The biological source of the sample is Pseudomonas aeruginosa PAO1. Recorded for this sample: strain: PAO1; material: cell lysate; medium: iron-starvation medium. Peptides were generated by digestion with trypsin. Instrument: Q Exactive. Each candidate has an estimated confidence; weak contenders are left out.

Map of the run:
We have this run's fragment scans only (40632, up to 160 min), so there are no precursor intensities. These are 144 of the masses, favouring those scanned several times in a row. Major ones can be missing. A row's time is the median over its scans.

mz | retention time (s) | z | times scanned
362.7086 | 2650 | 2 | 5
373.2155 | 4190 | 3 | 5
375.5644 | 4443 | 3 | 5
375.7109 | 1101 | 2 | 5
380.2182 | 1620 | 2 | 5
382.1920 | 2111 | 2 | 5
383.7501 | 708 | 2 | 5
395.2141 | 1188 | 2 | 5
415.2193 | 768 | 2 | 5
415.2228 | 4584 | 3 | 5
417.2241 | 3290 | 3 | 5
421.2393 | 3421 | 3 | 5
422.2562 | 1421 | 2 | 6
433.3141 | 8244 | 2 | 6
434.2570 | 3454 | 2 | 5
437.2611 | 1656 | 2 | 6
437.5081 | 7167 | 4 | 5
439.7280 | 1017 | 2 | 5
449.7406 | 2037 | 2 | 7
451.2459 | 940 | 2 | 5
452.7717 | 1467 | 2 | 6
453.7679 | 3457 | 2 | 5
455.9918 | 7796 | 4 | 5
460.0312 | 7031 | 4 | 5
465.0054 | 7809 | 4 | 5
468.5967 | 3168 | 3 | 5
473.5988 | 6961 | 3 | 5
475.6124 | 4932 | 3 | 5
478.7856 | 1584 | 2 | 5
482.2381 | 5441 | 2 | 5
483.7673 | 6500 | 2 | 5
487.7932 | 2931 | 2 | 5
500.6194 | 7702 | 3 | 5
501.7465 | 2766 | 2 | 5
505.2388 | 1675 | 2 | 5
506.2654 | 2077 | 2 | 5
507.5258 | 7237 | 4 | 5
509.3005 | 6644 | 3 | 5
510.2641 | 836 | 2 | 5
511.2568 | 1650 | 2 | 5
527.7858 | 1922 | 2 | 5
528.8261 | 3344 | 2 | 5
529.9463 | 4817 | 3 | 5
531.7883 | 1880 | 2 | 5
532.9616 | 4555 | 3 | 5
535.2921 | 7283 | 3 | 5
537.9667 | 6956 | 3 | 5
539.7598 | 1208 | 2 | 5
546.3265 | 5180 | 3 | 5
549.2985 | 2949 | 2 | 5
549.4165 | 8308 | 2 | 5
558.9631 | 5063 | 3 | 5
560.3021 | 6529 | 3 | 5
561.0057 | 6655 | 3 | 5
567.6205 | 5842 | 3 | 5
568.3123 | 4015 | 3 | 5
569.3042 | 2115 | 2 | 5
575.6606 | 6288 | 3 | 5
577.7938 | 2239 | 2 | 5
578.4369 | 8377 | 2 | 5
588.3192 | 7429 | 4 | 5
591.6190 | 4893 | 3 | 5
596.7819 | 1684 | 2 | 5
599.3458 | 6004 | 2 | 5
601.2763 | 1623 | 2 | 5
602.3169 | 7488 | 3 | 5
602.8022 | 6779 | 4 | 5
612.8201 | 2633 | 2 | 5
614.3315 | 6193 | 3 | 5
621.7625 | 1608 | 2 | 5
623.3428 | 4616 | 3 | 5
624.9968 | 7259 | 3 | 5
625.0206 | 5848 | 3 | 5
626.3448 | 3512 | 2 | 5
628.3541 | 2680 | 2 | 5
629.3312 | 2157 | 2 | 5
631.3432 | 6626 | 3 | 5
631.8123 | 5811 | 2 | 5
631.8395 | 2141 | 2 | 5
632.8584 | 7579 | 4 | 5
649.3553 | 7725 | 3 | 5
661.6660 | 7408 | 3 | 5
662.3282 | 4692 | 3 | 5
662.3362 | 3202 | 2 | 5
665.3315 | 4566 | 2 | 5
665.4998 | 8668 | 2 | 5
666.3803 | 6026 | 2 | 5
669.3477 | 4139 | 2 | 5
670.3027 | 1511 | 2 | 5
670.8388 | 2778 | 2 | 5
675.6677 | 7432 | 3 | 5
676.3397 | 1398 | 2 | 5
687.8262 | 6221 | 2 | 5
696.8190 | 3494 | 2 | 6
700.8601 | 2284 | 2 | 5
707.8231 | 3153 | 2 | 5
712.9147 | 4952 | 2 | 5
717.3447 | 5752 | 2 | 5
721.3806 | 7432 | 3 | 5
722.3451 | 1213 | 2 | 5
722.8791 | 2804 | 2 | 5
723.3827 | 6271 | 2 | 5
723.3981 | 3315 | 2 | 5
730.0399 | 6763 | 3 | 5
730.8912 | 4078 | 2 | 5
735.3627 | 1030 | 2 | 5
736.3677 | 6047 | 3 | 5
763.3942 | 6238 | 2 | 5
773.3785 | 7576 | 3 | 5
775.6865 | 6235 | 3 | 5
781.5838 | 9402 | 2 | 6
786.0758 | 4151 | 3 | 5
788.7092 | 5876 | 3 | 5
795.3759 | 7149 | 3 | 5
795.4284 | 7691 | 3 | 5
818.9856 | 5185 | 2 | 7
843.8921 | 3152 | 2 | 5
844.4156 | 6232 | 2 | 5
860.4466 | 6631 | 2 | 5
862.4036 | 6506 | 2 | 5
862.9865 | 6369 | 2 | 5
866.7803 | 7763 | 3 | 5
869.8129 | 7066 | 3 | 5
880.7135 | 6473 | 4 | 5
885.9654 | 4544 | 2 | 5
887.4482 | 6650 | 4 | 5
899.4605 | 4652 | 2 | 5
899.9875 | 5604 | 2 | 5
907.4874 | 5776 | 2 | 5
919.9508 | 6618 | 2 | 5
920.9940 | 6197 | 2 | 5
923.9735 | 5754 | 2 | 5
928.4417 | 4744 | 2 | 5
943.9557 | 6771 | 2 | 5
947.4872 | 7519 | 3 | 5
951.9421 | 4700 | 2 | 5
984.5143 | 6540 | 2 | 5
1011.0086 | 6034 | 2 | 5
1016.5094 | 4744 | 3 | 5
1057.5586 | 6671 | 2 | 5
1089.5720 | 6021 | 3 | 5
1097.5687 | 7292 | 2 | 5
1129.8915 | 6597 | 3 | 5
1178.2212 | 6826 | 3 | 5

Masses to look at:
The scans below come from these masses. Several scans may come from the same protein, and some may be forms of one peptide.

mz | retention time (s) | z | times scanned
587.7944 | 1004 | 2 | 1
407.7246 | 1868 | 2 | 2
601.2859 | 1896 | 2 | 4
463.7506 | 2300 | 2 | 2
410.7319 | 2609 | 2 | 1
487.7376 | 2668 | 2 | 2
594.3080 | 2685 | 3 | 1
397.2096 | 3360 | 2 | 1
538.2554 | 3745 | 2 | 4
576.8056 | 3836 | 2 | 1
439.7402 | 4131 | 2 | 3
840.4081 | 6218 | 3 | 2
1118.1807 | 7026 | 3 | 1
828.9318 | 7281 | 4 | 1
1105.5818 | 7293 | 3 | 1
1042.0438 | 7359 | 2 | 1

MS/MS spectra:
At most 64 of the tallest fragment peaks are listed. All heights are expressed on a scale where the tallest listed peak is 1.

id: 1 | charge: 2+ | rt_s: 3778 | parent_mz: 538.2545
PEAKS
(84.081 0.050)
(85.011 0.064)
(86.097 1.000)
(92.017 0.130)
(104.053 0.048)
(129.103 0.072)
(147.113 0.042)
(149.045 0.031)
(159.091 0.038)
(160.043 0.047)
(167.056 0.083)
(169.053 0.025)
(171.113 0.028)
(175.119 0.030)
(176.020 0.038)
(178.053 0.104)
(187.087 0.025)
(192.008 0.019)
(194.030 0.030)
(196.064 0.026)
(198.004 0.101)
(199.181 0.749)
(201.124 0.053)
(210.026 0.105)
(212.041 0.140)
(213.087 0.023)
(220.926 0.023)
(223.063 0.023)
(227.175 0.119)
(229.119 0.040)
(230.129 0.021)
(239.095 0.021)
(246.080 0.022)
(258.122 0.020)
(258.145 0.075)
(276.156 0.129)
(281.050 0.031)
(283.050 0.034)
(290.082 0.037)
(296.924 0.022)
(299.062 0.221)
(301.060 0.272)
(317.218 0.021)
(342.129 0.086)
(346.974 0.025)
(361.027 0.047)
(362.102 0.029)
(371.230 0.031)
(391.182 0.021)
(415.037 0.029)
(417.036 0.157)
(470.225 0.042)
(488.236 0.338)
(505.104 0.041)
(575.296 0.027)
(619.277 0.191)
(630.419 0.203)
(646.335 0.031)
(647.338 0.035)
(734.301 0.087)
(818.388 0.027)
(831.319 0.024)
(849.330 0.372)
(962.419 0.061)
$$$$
Labelled peaks: 147.113 -> y1, 276.156 -> y2, 391.182 -> y3, 488.236 -> y4, 619.277 -> y5, 734.301 -> y6, 849.330 -> y7, 962.419 -> y8, 227.175 -> b2, 129.103 -> y1-H2O, 258.145 -> y2-H2O, 470.225 -> y4-H2O, 831.319 -> y7-H2O, 199.181 -> a2, 201.124 -> ID-CO internal, 213.087 -> PD internal, 229.119 -> ID internal, 342.129 -> PDE internal, 362.102 -> DDM internal, 84.081 -> K-NH3 immonium, 86.097 -> L/I immonium, 104.053 -> M immonium
Likeliest peptide: LIDDMPDEK
Estimated probability: 0.99
Protein: Threonine--tRNA ligase (thrS, Q9I099)

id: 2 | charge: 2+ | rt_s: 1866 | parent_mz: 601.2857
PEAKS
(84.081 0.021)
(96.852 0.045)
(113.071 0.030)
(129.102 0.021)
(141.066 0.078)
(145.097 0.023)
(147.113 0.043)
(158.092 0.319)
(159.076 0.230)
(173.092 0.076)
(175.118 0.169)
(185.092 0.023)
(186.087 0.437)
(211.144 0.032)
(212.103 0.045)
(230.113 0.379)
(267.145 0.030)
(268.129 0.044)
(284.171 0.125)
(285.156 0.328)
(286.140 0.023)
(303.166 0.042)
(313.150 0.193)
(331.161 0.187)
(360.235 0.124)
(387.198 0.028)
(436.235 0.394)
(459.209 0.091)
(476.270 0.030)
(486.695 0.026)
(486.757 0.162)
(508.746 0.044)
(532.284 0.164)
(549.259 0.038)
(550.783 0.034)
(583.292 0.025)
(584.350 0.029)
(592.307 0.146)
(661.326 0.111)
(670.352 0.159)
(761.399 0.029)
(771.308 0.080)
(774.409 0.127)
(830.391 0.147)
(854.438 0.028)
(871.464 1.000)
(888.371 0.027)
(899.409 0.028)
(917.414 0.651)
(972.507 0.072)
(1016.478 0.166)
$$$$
Labelled peaks: 147.113 -> y1, 284.171 -> y2, 670.352 -> y6, 830.391 -> y7, 917.414 -> y8, 459.209 -> y8++, 1016.478 -> y9, 508.746 -> y9++, 186.087 -> b2, 285.156 -> b3, 129.102 -> y1-H2O, 899.409 -> y8-H2O, 267.145 -> b3-H2O, 268.129 -> b3-NH3, 158.092 -> a2, 84.081 -> K-NH3 immonium
Likeliest peptide: NAVSC(cam)GSIEHK
Estimated probability: 0.99
Protein: 3-methylmercaptopropionyl-CoA dehydrogenase (PA0506, Q9I612)
Likely also present: TGATPLEGDGKR (2+, m/z 601.31): 159.076 -> b2, 175.118 -> y1, 230.113 -> b3, 331.161 -> b4, 360.235 -> y3, 532.284 -> y5, 661.326 -> y6, 774.409 -> y7, 871.464 -> y8, 972.507 -> y9

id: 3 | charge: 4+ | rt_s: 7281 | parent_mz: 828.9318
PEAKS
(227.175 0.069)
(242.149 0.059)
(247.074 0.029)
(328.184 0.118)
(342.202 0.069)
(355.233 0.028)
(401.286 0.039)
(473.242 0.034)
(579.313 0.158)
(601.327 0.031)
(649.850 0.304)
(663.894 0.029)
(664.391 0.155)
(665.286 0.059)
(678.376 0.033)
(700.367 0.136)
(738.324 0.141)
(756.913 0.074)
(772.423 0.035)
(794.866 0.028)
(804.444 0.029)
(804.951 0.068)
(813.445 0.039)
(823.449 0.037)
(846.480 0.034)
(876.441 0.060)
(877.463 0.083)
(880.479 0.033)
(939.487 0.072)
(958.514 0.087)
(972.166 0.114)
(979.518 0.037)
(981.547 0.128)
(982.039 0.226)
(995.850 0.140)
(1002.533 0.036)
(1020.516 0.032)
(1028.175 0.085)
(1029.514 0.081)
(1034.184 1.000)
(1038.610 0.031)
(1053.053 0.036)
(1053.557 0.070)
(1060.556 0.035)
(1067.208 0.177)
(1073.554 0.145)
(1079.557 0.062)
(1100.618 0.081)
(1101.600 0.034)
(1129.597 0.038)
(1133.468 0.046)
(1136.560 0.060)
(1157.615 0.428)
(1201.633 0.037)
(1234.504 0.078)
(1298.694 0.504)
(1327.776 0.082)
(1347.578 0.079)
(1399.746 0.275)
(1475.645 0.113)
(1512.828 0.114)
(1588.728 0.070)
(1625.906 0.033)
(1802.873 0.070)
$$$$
Labelled peaks: 401.286 -> y3, 958.514 -> y8, 1073.554 -> y9, 1201.633 -> y10, 601.327 -> y10++, 1298.694 -> y11, 649.850 -> y11++, 1399.746 -> y12, 700.367 -> y12++, 1512.828 -> y13, 756.913 -> y13++, 1625.906 -> y14, 813.445 -> y14++, 880.479 -> y23+++, 972.166 -> y25+++, 995.850 -> y26+++, 1034.184 -> y27+++, 1067.208 -> y28+++, 328.184 -> b3, 342.202 -> y6-NH3++, 804.444 -> y14-H2O++, 804.951 -> y14-NH3++, 227.175 -> II internal, 242.149 -> LQ internal, 355.233 -> LQI internal
Likeliest peptide: LVDAC(cam)DTIDRDATLQIITPKDEEGLEIIR
Estimated probability: 0.90
Protein: Threonine--tRNA ligase (thrS, Q9I099)

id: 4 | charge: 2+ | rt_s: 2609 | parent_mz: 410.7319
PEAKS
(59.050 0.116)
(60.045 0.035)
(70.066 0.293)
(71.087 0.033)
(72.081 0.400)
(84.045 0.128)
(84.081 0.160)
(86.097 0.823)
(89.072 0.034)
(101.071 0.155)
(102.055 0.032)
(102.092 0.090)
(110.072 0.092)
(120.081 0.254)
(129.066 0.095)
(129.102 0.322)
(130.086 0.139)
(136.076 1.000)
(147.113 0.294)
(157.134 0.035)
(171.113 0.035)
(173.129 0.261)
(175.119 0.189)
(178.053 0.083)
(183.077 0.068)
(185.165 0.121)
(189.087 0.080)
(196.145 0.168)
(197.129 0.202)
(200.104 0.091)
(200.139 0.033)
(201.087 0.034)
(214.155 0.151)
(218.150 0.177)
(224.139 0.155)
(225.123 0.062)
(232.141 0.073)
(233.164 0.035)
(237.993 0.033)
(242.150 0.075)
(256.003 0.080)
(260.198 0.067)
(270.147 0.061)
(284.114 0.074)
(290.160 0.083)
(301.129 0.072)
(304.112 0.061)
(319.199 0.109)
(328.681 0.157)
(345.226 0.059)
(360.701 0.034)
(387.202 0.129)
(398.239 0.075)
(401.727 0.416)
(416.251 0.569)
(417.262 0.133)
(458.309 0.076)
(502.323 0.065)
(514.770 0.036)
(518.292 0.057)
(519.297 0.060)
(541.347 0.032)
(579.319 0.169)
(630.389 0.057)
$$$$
Labelled peaks: 147.113 -> y1, 218.150 -> y2, 319.199 -> y3, 416.251 -> y4, 579.319 -> y5, 290.160 -> y5++, 242.150 -> b2, 129.102 -> y1-H2O, 130.086 -> y1-NH3, 200.139 -> y2-H2O, 398.239 -> y4-H2O, 224.139 -> b2-H2O, 225.123 -> b2-NH3, 387.202 -> b3-H2O, 101.071 -> a1, 214.155 -> a2, 401.727 -> precursor-H2O++, 270.147 -> PTA internal, 70.066 -> P immonium, 84.045 -> Q-NH3 immonium, 84.081 -> K-NH3 immonium, 86.097 -> L/I immonium, 136.076 -> Y immonium
Likeliest peptide: QLYPTAK
Estimated probability: 0.99
Protein: Threonine--tRNA ligase (thrS, Q9I099)

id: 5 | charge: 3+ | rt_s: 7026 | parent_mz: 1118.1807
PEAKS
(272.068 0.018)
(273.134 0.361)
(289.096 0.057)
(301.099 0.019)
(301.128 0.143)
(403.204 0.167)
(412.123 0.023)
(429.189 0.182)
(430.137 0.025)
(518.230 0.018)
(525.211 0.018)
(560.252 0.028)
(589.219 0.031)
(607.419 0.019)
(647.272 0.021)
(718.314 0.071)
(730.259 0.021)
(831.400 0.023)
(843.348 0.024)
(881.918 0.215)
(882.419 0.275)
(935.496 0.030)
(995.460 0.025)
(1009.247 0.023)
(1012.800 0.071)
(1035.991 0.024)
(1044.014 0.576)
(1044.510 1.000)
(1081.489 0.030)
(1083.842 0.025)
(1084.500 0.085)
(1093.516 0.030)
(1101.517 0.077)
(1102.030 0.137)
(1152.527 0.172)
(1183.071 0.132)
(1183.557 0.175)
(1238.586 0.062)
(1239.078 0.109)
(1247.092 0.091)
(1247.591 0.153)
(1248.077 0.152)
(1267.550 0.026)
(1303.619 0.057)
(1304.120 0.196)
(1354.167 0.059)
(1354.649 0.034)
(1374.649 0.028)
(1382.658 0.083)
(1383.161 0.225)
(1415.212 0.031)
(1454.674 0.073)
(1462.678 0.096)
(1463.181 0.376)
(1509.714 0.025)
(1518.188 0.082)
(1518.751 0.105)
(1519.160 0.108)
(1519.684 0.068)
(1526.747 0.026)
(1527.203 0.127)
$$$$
Labelled peaks: 403.204 -> y3, 518.230 -> y4, 647.272 -> y5, 718.314 -> y6, 831.400 -> y7, 1081.489 -> y9, 1152.527 -> y10, 1267.550 -> y11, 881.918 -> y15++, 1044.014 -> y18++, 1101.517 -> y19++, 1183.071 -> y20++, 1247.092 -> y21++, 1303.619 -> y22++, 1354.167 -> y23++, 1382.658 -> y24++, 1462.678 -> y25++, 301.128 -> b2, 429.189 -> b3, 589.219 -> b4, 1518.751 -> y13-H2O, 1519.684 -> y13-NH3, 1238.586 -> y21-NH3++, 1518.188 -> y26-NH3++, 730.259 -> b6-NH3, 843.348 -> b7-NH3, 273.134 -> a2, 289.096 -> QC(cam) internal, 882.419 -> y15++ isotope, 1044.510 -> y18++ isotope, 1239.078 -> y21-NH3++ isotope, 1247.591 -> y21++ isotope, 1383.161 -> y24++ isotope
Likeliest peptide: NWQC(cam)GTLQYDPNLPERLDASYIAEDNNR
Estimated probability: 0.99
Protein: Threonine--tRNA ligase (thrS, Q9I099)

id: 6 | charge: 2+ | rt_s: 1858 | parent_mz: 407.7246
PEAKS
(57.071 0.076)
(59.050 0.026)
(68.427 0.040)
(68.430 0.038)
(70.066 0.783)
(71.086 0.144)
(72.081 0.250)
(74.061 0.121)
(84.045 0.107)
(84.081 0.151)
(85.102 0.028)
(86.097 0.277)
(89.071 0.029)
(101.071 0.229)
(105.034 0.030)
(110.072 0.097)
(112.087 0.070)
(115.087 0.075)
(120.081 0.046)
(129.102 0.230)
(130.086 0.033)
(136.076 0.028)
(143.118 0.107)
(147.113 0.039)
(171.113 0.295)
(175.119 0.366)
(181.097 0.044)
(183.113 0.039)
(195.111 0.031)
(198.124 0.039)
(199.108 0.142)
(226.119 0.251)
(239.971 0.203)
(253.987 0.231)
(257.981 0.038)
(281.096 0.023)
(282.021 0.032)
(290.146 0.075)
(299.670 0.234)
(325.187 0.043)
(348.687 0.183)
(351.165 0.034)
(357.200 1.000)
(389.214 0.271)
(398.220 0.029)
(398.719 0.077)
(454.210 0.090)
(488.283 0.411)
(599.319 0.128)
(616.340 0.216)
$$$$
Labelled peaks: 175.119 -> y1, 290.146 -> y2, 389.214 -> y3, 488.283 -> y4, 616.340 -> y5, 357.200 -> y6++, 199.108 -> b2, 599.319 -> y5-NH3, 299.670 -> y5-H2O++, 348.687 -> y6-NH3++, 181.097 -> b2-H2O, 74.061 -> a1, 171.113 -> a2, 398.719 -> precursor-H2O++, 198.124 -> PQ-CO internal, 226.119 -> PQ internal, 325.187 -> PQV internal, 70.066 -> P immonium, 72.081 -> V immonium, 84.045 -> Q-NH3 immonium, 101.071 -> Q immonium, 112.087 -> R-NH3 immonium
Likeliest peptide: TPQVVDR
Estimated probability: 0.99
Protein: Threonine--tRNA ligase (thrS, Q9I099)

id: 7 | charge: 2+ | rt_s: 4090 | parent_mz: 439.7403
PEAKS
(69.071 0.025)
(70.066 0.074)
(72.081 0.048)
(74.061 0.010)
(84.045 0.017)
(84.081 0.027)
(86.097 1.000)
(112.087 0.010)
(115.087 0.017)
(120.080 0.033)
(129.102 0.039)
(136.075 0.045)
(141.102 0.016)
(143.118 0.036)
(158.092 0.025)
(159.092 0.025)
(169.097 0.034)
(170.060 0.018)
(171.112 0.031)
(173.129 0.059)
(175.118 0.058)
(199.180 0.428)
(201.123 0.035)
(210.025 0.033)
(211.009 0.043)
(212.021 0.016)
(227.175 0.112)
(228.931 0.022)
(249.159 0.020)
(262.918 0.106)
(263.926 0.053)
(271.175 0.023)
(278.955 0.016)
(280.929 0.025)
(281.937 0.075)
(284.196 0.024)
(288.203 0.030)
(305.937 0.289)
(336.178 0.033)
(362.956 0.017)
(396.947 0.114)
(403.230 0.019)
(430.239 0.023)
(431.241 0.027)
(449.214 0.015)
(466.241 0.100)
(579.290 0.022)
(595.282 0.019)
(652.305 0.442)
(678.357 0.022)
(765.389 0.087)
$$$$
Labelled peaks: 175.118 -> y1, 466.241 -> y4, 595.282 -> y5, 652.305 -> y6, 765.389 -> y7, 227.175 -> b2, 284.196 -> b3, 158.092 -> y1-NH3, 449.214 -> y4-NH3, 199.180 -> a2, 143.118 -> LG-CO internal, 171.112 -> LG internal, 84.045 -> E-H2O immonium, 86.097 -> L/I immonium, 112.087 -> R-NH3 immonium, 120.080 -> F immonium
Likeliest peptide: ILGESGFR
Estimated probability: 0.99
Protein: Threonine--tRNA ligase (thrS, Q9I099)

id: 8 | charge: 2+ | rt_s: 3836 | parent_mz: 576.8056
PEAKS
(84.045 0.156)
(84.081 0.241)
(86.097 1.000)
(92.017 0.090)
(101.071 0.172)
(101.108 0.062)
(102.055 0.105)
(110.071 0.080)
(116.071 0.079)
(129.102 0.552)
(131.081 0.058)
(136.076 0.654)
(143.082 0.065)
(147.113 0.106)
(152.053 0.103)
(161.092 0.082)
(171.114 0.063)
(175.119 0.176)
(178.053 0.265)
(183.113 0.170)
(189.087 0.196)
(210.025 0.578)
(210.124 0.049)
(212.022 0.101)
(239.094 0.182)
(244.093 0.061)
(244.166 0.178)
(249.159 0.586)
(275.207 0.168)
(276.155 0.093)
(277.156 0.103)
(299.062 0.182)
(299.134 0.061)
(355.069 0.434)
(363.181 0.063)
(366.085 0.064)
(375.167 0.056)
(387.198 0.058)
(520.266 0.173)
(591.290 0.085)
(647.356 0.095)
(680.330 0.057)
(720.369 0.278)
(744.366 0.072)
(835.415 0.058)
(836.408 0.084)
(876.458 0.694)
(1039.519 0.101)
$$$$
Labelled peaks: 147.113 -> y1, 275.207 -> y2, 647.356 -> y5, 876.458 -> y8, 1039.519 -> y9, 520.266 -> y9++, 277.156 -> b2, 129.102 -> y1-H2O, 249.159 -> a2, 84.081 -> K-NH3 immonium, 86.097 -> L/I immonium, 101.108 -> K immonium, 136.076 -> Y immonium
Likeliest peptide: IYGTAWADKK
Estimated probability: 0.70
Protein: Threonine--tRNA ligase (thrS, Q9I099), if the peptide is right

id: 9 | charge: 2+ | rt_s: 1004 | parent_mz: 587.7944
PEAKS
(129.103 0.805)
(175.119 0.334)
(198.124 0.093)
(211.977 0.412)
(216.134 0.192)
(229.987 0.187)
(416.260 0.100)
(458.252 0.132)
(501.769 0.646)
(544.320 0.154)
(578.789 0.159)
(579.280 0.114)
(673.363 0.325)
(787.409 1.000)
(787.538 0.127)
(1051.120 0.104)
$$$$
Labelled peaks: 175.119 -> y1, 416.260 -> y3, 544.320 -> y4, 673.363 -> y5, 787.409 -> y6, 458.252 -> y7++, 501.769 -> y8++, 578.789 -> precursor-H2O++, 579.280 -> precursor-NH3++, 198.124 -> SK-H2O internal, 216.134 -> SK internal
Likeliest peptide: GDSKNEQLQR
Estimated probability: 0.99
Protein: Threonine--tRNA ligase (thrS, Q9I099)

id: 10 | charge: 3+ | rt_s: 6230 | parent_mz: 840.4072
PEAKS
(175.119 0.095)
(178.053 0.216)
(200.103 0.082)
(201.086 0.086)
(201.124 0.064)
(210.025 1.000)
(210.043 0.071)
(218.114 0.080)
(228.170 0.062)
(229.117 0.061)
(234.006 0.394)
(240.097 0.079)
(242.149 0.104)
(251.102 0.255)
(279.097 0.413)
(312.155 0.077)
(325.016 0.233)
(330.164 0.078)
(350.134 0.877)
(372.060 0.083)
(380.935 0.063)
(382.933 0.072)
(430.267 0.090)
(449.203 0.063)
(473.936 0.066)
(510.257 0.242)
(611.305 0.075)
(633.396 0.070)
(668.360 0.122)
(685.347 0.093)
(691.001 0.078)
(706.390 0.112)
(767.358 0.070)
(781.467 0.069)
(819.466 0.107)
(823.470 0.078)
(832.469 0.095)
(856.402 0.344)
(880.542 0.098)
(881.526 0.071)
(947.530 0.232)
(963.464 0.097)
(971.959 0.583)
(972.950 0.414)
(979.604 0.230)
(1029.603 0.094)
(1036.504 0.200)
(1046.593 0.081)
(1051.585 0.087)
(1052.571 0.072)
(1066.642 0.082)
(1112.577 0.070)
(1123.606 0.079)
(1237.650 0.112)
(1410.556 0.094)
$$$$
Labelled peaks: 706.390 -> y6, 819.466 -> y7, 947.530 -> y8, 1046.593 -> y9, 971.959 -> y16++, 279.097 -> b2, 350.134 -> b3, 449.203 -> b4, 251.102 -> a2
Likeliest peptide: DYAVKPMNC(cam)PC(cam)HVQIFNQGLK
Estimated probability: 0.90
Protein: Threonine--tRNA ligase (thrS, Q9I099)

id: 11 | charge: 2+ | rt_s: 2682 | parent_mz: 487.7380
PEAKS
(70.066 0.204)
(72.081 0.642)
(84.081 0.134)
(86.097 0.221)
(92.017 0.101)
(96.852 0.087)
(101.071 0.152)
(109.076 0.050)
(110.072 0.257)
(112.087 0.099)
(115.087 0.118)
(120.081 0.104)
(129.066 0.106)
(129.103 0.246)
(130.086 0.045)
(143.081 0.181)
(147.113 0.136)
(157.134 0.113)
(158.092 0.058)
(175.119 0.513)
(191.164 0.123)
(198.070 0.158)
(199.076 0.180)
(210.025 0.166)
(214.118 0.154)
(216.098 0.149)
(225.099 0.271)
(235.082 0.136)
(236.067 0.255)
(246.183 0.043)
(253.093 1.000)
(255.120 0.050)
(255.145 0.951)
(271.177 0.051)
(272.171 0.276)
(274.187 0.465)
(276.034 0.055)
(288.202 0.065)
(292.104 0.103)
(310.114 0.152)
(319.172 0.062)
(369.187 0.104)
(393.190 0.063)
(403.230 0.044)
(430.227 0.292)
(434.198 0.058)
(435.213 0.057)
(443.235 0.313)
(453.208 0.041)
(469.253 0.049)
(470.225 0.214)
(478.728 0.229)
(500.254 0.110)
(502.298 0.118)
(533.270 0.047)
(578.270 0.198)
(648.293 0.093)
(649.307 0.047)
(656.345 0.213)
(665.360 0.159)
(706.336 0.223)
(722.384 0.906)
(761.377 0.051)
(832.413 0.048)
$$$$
Labelled peaks: 175.119 -> y1, 274.187 -> y2, 403.230 -> y3, 502.298 -> y4, 665.360 -> y5, 722.384 -> y6, 430.227 -> y7++, 253.093 -> b2, 310.114 -> b3, 158.092 -> y1-NH3, 235.082 -> b2-H2O, 292.104 -> b3-H2O, 225.099 -> a2, 478.728 -> precursor-H2O++, 72.081 -> V immonium, 110.072 -> H immonium, 112.087 -> R-NH3 immonium
Likeliest peptide: DHGYVEVR
Estimated probability: 0.99
Protein: Threonine--tRNA ligase (thrS, Q9I099)

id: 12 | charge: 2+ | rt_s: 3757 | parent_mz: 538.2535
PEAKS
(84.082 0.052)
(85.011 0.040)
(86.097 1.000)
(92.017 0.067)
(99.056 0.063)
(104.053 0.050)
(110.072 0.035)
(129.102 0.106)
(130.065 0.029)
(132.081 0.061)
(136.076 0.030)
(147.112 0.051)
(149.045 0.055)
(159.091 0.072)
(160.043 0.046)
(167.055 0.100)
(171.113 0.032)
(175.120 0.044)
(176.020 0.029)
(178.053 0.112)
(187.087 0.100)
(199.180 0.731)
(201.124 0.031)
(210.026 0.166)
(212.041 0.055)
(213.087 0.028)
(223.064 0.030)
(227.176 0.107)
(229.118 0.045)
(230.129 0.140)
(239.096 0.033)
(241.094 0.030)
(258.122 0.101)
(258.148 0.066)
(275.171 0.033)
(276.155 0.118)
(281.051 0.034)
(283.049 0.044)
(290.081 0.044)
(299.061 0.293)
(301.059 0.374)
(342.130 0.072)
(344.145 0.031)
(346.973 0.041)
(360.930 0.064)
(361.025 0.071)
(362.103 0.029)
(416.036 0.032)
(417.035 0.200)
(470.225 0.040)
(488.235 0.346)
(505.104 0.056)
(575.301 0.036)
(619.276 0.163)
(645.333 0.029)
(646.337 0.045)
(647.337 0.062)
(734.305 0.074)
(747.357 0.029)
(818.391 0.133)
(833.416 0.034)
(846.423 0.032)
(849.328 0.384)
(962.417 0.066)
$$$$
Same precursor as scan 1 and at about the same time. Shared peaks include that scan's b2, y1, y2, y4, y5, y6, y7 and y8.
Labelled peaks: 147.112 -> y1, 276.155 -> y2, 488.235 -> y4, 619.276 -> y5, 734.305 -> y6, 849.328 -> y7, 962.417 -> y8, 227.176 -> b2, 129.102 -> y1-H2O, 258.148 -> y2-H2O, 470.225 -> y4-H2O, 199.180 -> a2, 201.124 -> ID-CO internal, 213.087 -> PD internal, 229.118 -> ID internal, 342.130 -> PDE internal, 344.145 -> IDD internal, 362.103 -> DDM internal, 84.082 -> K-NH3 immonium, 86.097 -> L/I immonium, 104.053 -> M immonium
Likeliest peptide: LIDDMPDEK
Estimated probability: 0.99
Protein: Threonine--tRNA ligase (thrS, Q9I099)

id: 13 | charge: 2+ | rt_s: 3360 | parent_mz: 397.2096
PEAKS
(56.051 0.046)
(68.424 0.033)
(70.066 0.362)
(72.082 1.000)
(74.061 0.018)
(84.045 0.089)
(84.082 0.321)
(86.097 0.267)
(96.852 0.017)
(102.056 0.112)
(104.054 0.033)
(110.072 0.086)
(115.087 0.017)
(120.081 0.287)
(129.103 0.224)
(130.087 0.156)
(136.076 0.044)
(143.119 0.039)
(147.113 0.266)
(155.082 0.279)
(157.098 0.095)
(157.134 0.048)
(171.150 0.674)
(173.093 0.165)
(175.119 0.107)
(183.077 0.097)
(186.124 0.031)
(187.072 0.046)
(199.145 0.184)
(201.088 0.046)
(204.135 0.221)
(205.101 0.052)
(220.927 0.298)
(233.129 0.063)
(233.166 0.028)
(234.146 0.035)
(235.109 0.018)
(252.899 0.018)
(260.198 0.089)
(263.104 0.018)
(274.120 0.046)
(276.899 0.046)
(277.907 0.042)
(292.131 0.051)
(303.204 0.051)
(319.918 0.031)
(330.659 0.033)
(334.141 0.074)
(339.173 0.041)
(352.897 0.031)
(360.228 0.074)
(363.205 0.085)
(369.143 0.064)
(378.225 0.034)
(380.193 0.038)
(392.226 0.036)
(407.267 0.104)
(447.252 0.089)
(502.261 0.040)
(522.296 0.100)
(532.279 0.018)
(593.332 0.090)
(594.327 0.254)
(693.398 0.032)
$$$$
Labelled peaks: 147.113 -> y1, 260.198 -> y2, 407.267 -> y3, 522.296 -> y4, 593.332 -> y5, 201.088 -> b2, 129.103 -> y1-H2O, 130.087 -> y1-NH3, 183.077 -> b2-H2O, 369.143 -> b4-H2O, 102.056 -> a1, 173.093 -> a2, 334.141 -> ADF internal, 84.045 -> E-H2O immonium, 84.082 -> K-NH3 immonium, 86.097 -> L/I immonium, 120.081 -> F immonium
Likeliest peptide: EAADFIK
Estimated probability: 0.99
Protein: Threonine--tRNA ligase (thrS, Q9I099)
Likely also present: VVFSGVGK (2+, m/z 396.74): 199.145 -> b2, 204.135 -> y2, 303.204 -> y3, 360.228 -> y4, 594.327 -> y6, 693.398 -> y7

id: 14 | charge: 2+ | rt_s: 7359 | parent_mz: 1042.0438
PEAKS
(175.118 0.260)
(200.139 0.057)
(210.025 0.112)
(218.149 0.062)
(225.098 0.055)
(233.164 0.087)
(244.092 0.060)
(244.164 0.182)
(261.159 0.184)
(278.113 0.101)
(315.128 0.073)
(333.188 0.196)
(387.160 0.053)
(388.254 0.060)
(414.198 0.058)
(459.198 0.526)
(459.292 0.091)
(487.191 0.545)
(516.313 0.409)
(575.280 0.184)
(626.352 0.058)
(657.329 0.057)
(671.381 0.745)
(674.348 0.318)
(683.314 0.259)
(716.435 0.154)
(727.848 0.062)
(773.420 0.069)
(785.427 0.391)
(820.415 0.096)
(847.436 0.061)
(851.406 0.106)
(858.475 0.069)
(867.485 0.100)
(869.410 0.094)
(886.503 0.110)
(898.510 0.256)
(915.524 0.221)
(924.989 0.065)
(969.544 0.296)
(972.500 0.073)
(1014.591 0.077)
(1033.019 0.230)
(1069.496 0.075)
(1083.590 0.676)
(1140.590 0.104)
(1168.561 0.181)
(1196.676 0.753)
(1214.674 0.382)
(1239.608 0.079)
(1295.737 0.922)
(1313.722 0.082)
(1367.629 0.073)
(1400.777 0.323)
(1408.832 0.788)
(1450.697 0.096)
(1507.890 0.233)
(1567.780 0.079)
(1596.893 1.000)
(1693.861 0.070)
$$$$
Labelled peaks: 218.149 -> y2, 388.254 -> y4, 459.292 -> y5, 516.313 -> y6, 716.435 -> y8, 915.524 -> y10, 1014.591 -> y11, 1214.674 -> y13, 1313.722 -> y14, 1400.777 -> y15, 1596.893 -> y17, 867.485 -> y18++, 924.989 -> y19++, 487.191 -> b4, 683.314 -> b6, 869.410 -> b8, 1069.496 -> b10, 1168.561 -> b11, 1239.608 -> b12, 727.848 -> b14++, 1567.780 -> b15, 200.139 -> y2-H2O, 898.510 -> y10-NH3, 1196.676 -> y13-H2O, 1295.737 -> y14-H2O, 858.475 -> y18-H2O++, 851.406 -> b8-H2O, 459.198 -> a4
Likeliest peptide: SFDHPVSVAEVAQSIGAGLAK
Estimated probability: 0.99
Protein: Threonine--tRNA ligase (thrS, Q9I099)
Likely also present: FLADQVIVLNALNPQIASR (2+, m/z 1041.59): 175.118 -> y1, 261.159 -> b2, 333.188 -> y3, 575.280 -> b5, 671.381 -> y6, 674.348 -> b6, 785.427 -> y7, 886.503 -> b8, 969.544 -> y9, 1083.590 -> y10, 1408.832 -> y13, 1507.890 -> y14

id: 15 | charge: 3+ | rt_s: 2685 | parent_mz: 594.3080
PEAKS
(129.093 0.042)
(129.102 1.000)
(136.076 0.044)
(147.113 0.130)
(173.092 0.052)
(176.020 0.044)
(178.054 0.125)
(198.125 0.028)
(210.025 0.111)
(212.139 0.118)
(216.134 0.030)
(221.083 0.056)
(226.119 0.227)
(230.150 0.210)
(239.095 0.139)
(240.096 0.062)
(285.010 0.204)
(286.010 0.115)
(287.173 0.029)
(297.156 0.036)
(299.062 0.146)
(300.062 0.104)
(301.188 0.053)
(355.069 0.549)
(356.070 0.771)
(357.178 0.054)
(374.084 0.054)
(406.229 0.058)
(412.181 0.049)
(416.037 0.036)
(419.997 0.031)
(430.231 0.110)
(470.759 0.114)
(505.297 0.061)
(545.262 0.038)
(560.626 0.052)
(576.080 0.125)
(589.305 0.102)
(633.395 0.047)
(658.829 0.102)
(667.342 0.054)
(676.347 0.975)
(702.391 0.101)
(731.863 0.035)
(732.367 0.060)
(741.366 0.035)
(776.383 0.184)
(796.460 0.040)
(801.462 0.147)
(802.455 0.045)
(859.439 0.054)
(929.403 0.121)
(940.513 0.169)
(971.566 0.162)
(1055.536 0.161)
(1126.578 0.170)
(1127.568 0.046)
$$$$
Labelled peaks: 147.113 -> y1, 406.229 -> y4, 505.297 -> y5, 633.395 -> y6, 796.460 -> y7, 940.513 -> y9, 470.759 -> y9++, 1055.536 -> y10, 1126.578 -> y11, 676.347 -> y13++, 776.383 -> y15++, 560.626 -> y16+++, 230.150 -> b2, 301.188 -> b3, 430.231 -> b4, 129.102 -> y1-H2O, 287.173 -> y3-H2O, 667.342 -> y13-H2O++, 731.863 -> y14-H2O++, 212.139 -> b2-H2O, 297.156 -> PQA internal, 412.181 -> PQAD internal, 136.076 -> Y immonium, 732.367 -> y14-H2O++ isotope
Likeliest peptide: TKAEPQADGSYKVTGTK
Estimated probability: 0.99
Protein: 3-methylmercaptopropionyl-CoA dehydrogenase (PA0506, Q9I612)

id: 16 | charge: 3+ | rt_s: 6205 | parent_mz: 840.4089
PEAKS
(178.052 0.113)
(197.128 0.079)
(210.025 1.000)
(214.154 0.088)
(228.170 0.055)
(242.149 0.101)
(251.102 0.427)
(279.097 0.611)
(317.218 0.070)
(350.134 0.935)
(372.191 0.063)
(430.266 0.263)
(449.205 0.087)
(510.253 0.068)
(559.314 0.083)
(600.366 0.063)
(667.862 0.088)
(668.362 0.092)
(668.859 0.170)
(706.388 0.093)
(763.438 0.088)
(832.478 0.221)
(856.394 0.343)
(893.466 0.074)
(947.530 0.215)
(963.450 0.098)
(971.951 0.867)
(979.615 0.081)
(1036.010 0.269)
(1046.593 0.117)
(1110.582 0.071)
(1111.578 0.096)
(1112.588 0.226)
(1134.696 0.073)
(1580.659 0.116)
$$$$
Same precursor as scan 10 and at about the same time. Shared peaks include scan 10's b2, b3, b4, y6, y8, y9 and y16++.
Labelled peaks: 317.218 -> y3, 559.314 -> y5, 706.388 -> y6, 947.530 -> y8, 1046.593 -> y9, 971.951 -> y16++, 1036.010 -> y17++, 279.097 -> b2, 350.134 -> b3, 449.205 -> b4, 963.450 -> y16-NH3++, 251.102 -> a2, 214.154 -> QI-CO internal, 228.170 -> VK internal, 242.149 -> QI internal
Likeliest peptide: DYAVKPMNC(cam)PC(cam)HVQIFNQGLK
Estimated probability: 0.90
Protein: Threonine--tRNA ligase (thrS, Q9I099)

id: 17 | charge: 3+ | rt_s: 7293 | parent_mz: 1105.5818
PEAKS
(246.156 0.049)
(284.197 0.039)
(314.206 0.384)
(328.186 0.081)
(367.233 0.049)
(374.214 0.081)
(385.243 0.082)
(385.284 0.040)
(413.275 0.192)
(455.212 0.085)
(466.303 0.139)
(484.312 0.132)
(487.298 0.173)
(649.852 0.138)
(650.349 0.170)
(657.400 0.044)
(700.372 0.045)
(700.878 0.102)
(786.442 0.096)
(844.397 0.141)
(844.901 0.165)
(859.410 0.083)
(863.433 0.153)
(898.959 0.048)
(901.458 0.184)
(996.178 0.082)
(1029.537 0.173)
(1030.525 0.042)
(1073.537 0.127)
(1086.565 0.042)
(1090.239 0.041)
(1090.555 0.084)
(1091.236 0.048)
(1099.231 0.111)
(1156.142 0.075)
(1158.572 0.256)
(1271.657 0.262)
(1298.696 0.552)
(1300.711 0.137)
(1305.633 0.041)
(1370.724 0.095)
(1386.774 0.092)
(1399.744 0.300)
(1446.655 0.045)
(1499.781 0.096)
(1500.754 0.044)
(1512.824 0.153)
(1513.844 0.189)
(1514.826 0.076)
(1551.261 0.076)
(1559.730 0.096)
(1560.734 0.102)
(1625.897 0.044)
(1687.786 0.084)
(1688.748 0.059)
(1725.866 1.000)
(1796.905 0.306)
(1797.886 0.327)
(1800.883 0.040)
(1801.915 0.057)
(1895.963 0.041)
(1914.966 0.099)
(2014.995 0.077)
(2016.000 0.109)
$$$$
Labelled peaks: 1073.537 -> y9, 1298.696 -> y11, 649.852 -> y11++, 1399.744 -> y12, 700.372 -> y12++, 1512.824 -> y13, 1625.897 -> y14, 328.186 -> b3, 1446.655 -> b13, 1559.730 -> b14, 1687.786 -> b15, 844.397 -> b15++, 1800.883 -> b16, 2014.995 -> b18, 1895.963 -> b17-H2O, 1099.231 -> precursor-NH3+++, 650.349 -> y11++ isotope, 700.878 -> y12++ isotope, 844.901 -> b15++ isotope, 1560.734 -> b14 isotope, 2016.000 -> b18 isotope
Likeliest peptide: LVDAC(cam)DTIDRDATLQIITPKDEEGLEIIR at M+2
Estimated probability: 0.90
Protein: Threonine--tRNA ligase (thrS, Q9I099)

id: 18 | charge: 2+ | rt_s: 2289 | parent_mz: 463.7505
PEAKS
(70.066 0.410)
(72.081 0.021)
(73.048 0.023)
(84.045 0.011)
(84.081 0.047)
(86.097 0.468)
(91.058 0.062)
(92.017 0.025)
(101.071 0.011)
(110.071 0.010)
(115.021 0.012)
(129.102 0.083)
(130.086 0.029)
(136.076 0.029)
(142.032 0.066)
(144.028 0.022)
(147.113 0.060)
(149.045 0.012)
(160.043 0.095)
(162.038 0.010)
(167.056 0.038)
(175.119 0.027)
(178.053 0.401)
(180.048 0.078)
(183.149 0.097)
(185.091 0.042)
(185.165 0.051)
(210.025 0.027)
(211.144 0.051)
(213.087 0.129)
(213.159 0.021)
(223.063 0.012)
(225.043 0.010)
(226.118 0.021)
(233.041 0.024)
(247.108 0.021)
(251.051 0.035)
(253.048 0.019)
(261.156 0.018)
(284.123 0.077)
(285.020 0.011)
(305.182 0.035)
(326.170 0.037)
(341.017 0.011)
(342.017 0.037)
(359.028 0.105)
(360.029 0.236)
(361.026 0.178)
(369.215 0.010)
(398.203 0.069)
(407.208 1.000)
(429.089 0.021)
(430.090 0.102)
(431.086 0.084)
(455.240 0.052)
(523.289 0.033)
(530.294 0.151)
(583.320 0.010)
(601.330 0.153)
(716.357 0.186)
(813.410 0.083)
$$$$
Labelled peaks: 147.113 -> y1, 305.182 -> y3, 530.294 -> y5, 601.330 -> y6, 716.357 -> y7, 813.410 -> y8, 407.208 -> y8++, 211.144 -> b2, 326.170 -> b3, 129.102 -> y1-H2O, 130.086 -> y1-NH3, 583.320 -> y6-H2O, 398.203 -> y8-H2O++, 183.149 -> a2, 455.240 -> precursor-NH3++, 185.091 -> PD-CO internal, 213.087 -> PD internal, 226.118 -> PQ internal, 284.123 -> PDA internal, 70.066 -> P immonium, 84.045 -> Q-NH3 immonium, 84.081 -> K-NH3 immonium, 86.097 -> L/I immonium, 101.071 -> Q immonium
Likeliest peptide: LPDAPQGTK
Estimated probability: 0.99
Protein: 3-methylmercaptopropionyl-CoA dehydrogenase (PA0506, Q9I612)

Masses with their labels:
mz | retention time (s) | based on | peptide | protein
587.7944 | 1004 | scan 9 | GDSKNEQLQR | thrS
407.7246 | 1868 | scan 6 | TPQVVDR | thrS
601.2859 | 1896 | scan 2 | NAVSC(cam)GSIEHK | 3-methylmercaptopropionyl-CoA dehydrogenase (Q9I612)
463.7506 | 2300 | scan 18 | LPDAPQGTK | 3-methylmercaptopropionyl-CoA dehydrogenase (Q9I612)
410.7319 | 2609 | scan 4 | QLYPTAK | thrS
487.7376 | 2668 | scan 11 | DHGYVEVR | thrS
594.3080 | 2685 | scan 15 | TKAEPQADGSYKVTGTK | 3-methylmercaptopropionyl-CoA dehydrogenase (Q9I612)
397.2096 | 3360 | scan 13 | EAADFIK | thrS
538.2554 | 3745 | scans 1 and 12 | LIDDMPDEK | thrS
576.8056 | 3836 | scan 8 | IYGTAWADKK (uncertain) | thrS, if the peptide is right
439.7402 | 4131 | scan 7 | ILGESGFR | thrS
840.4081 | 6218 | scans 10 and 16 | DYAVKPMNC(cam)PC(cam)HVQIFNQGLK | thrS
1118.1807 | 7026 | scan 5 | NWQC(cam)GTLQYDPNLPERLDASYIAEDNNR | thrS
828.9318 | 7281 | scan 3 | LVDAC(cam)DTIDRDATLQIITPKDEEGLEIIR | thrS
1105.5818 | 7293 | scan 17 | LVDAC(cam)DTIDRDATLQIITPKDEEGLEIIR at M+2 | thrS
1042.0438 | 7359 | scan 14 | SFDHPVSVAEVAQSIGAGLAK | thrS

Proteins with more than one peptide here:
- Scans 1, 3, 4, 5, 6, 7, 9, 10, 11, 12, 13, 14, 16 and 17: 11 peptides of Threonine--tRNA ligase (thrS, Q9I099). These scans cover residues 13-33, 44-72, 85-91, 159-167, 207-216, 286-300, 325-345, 395-401, 476-503 and 560-567 of its 640 residues. Scan 8 may belong here too.
- Scans 2, 15 and 18: 3 peptides of 3-methylmercaptopropionyl-CoA dehydrogenase (PA0506, Q9I612). These scans cover residues 179-195, 217-225 and 247-257 of its 601 residues.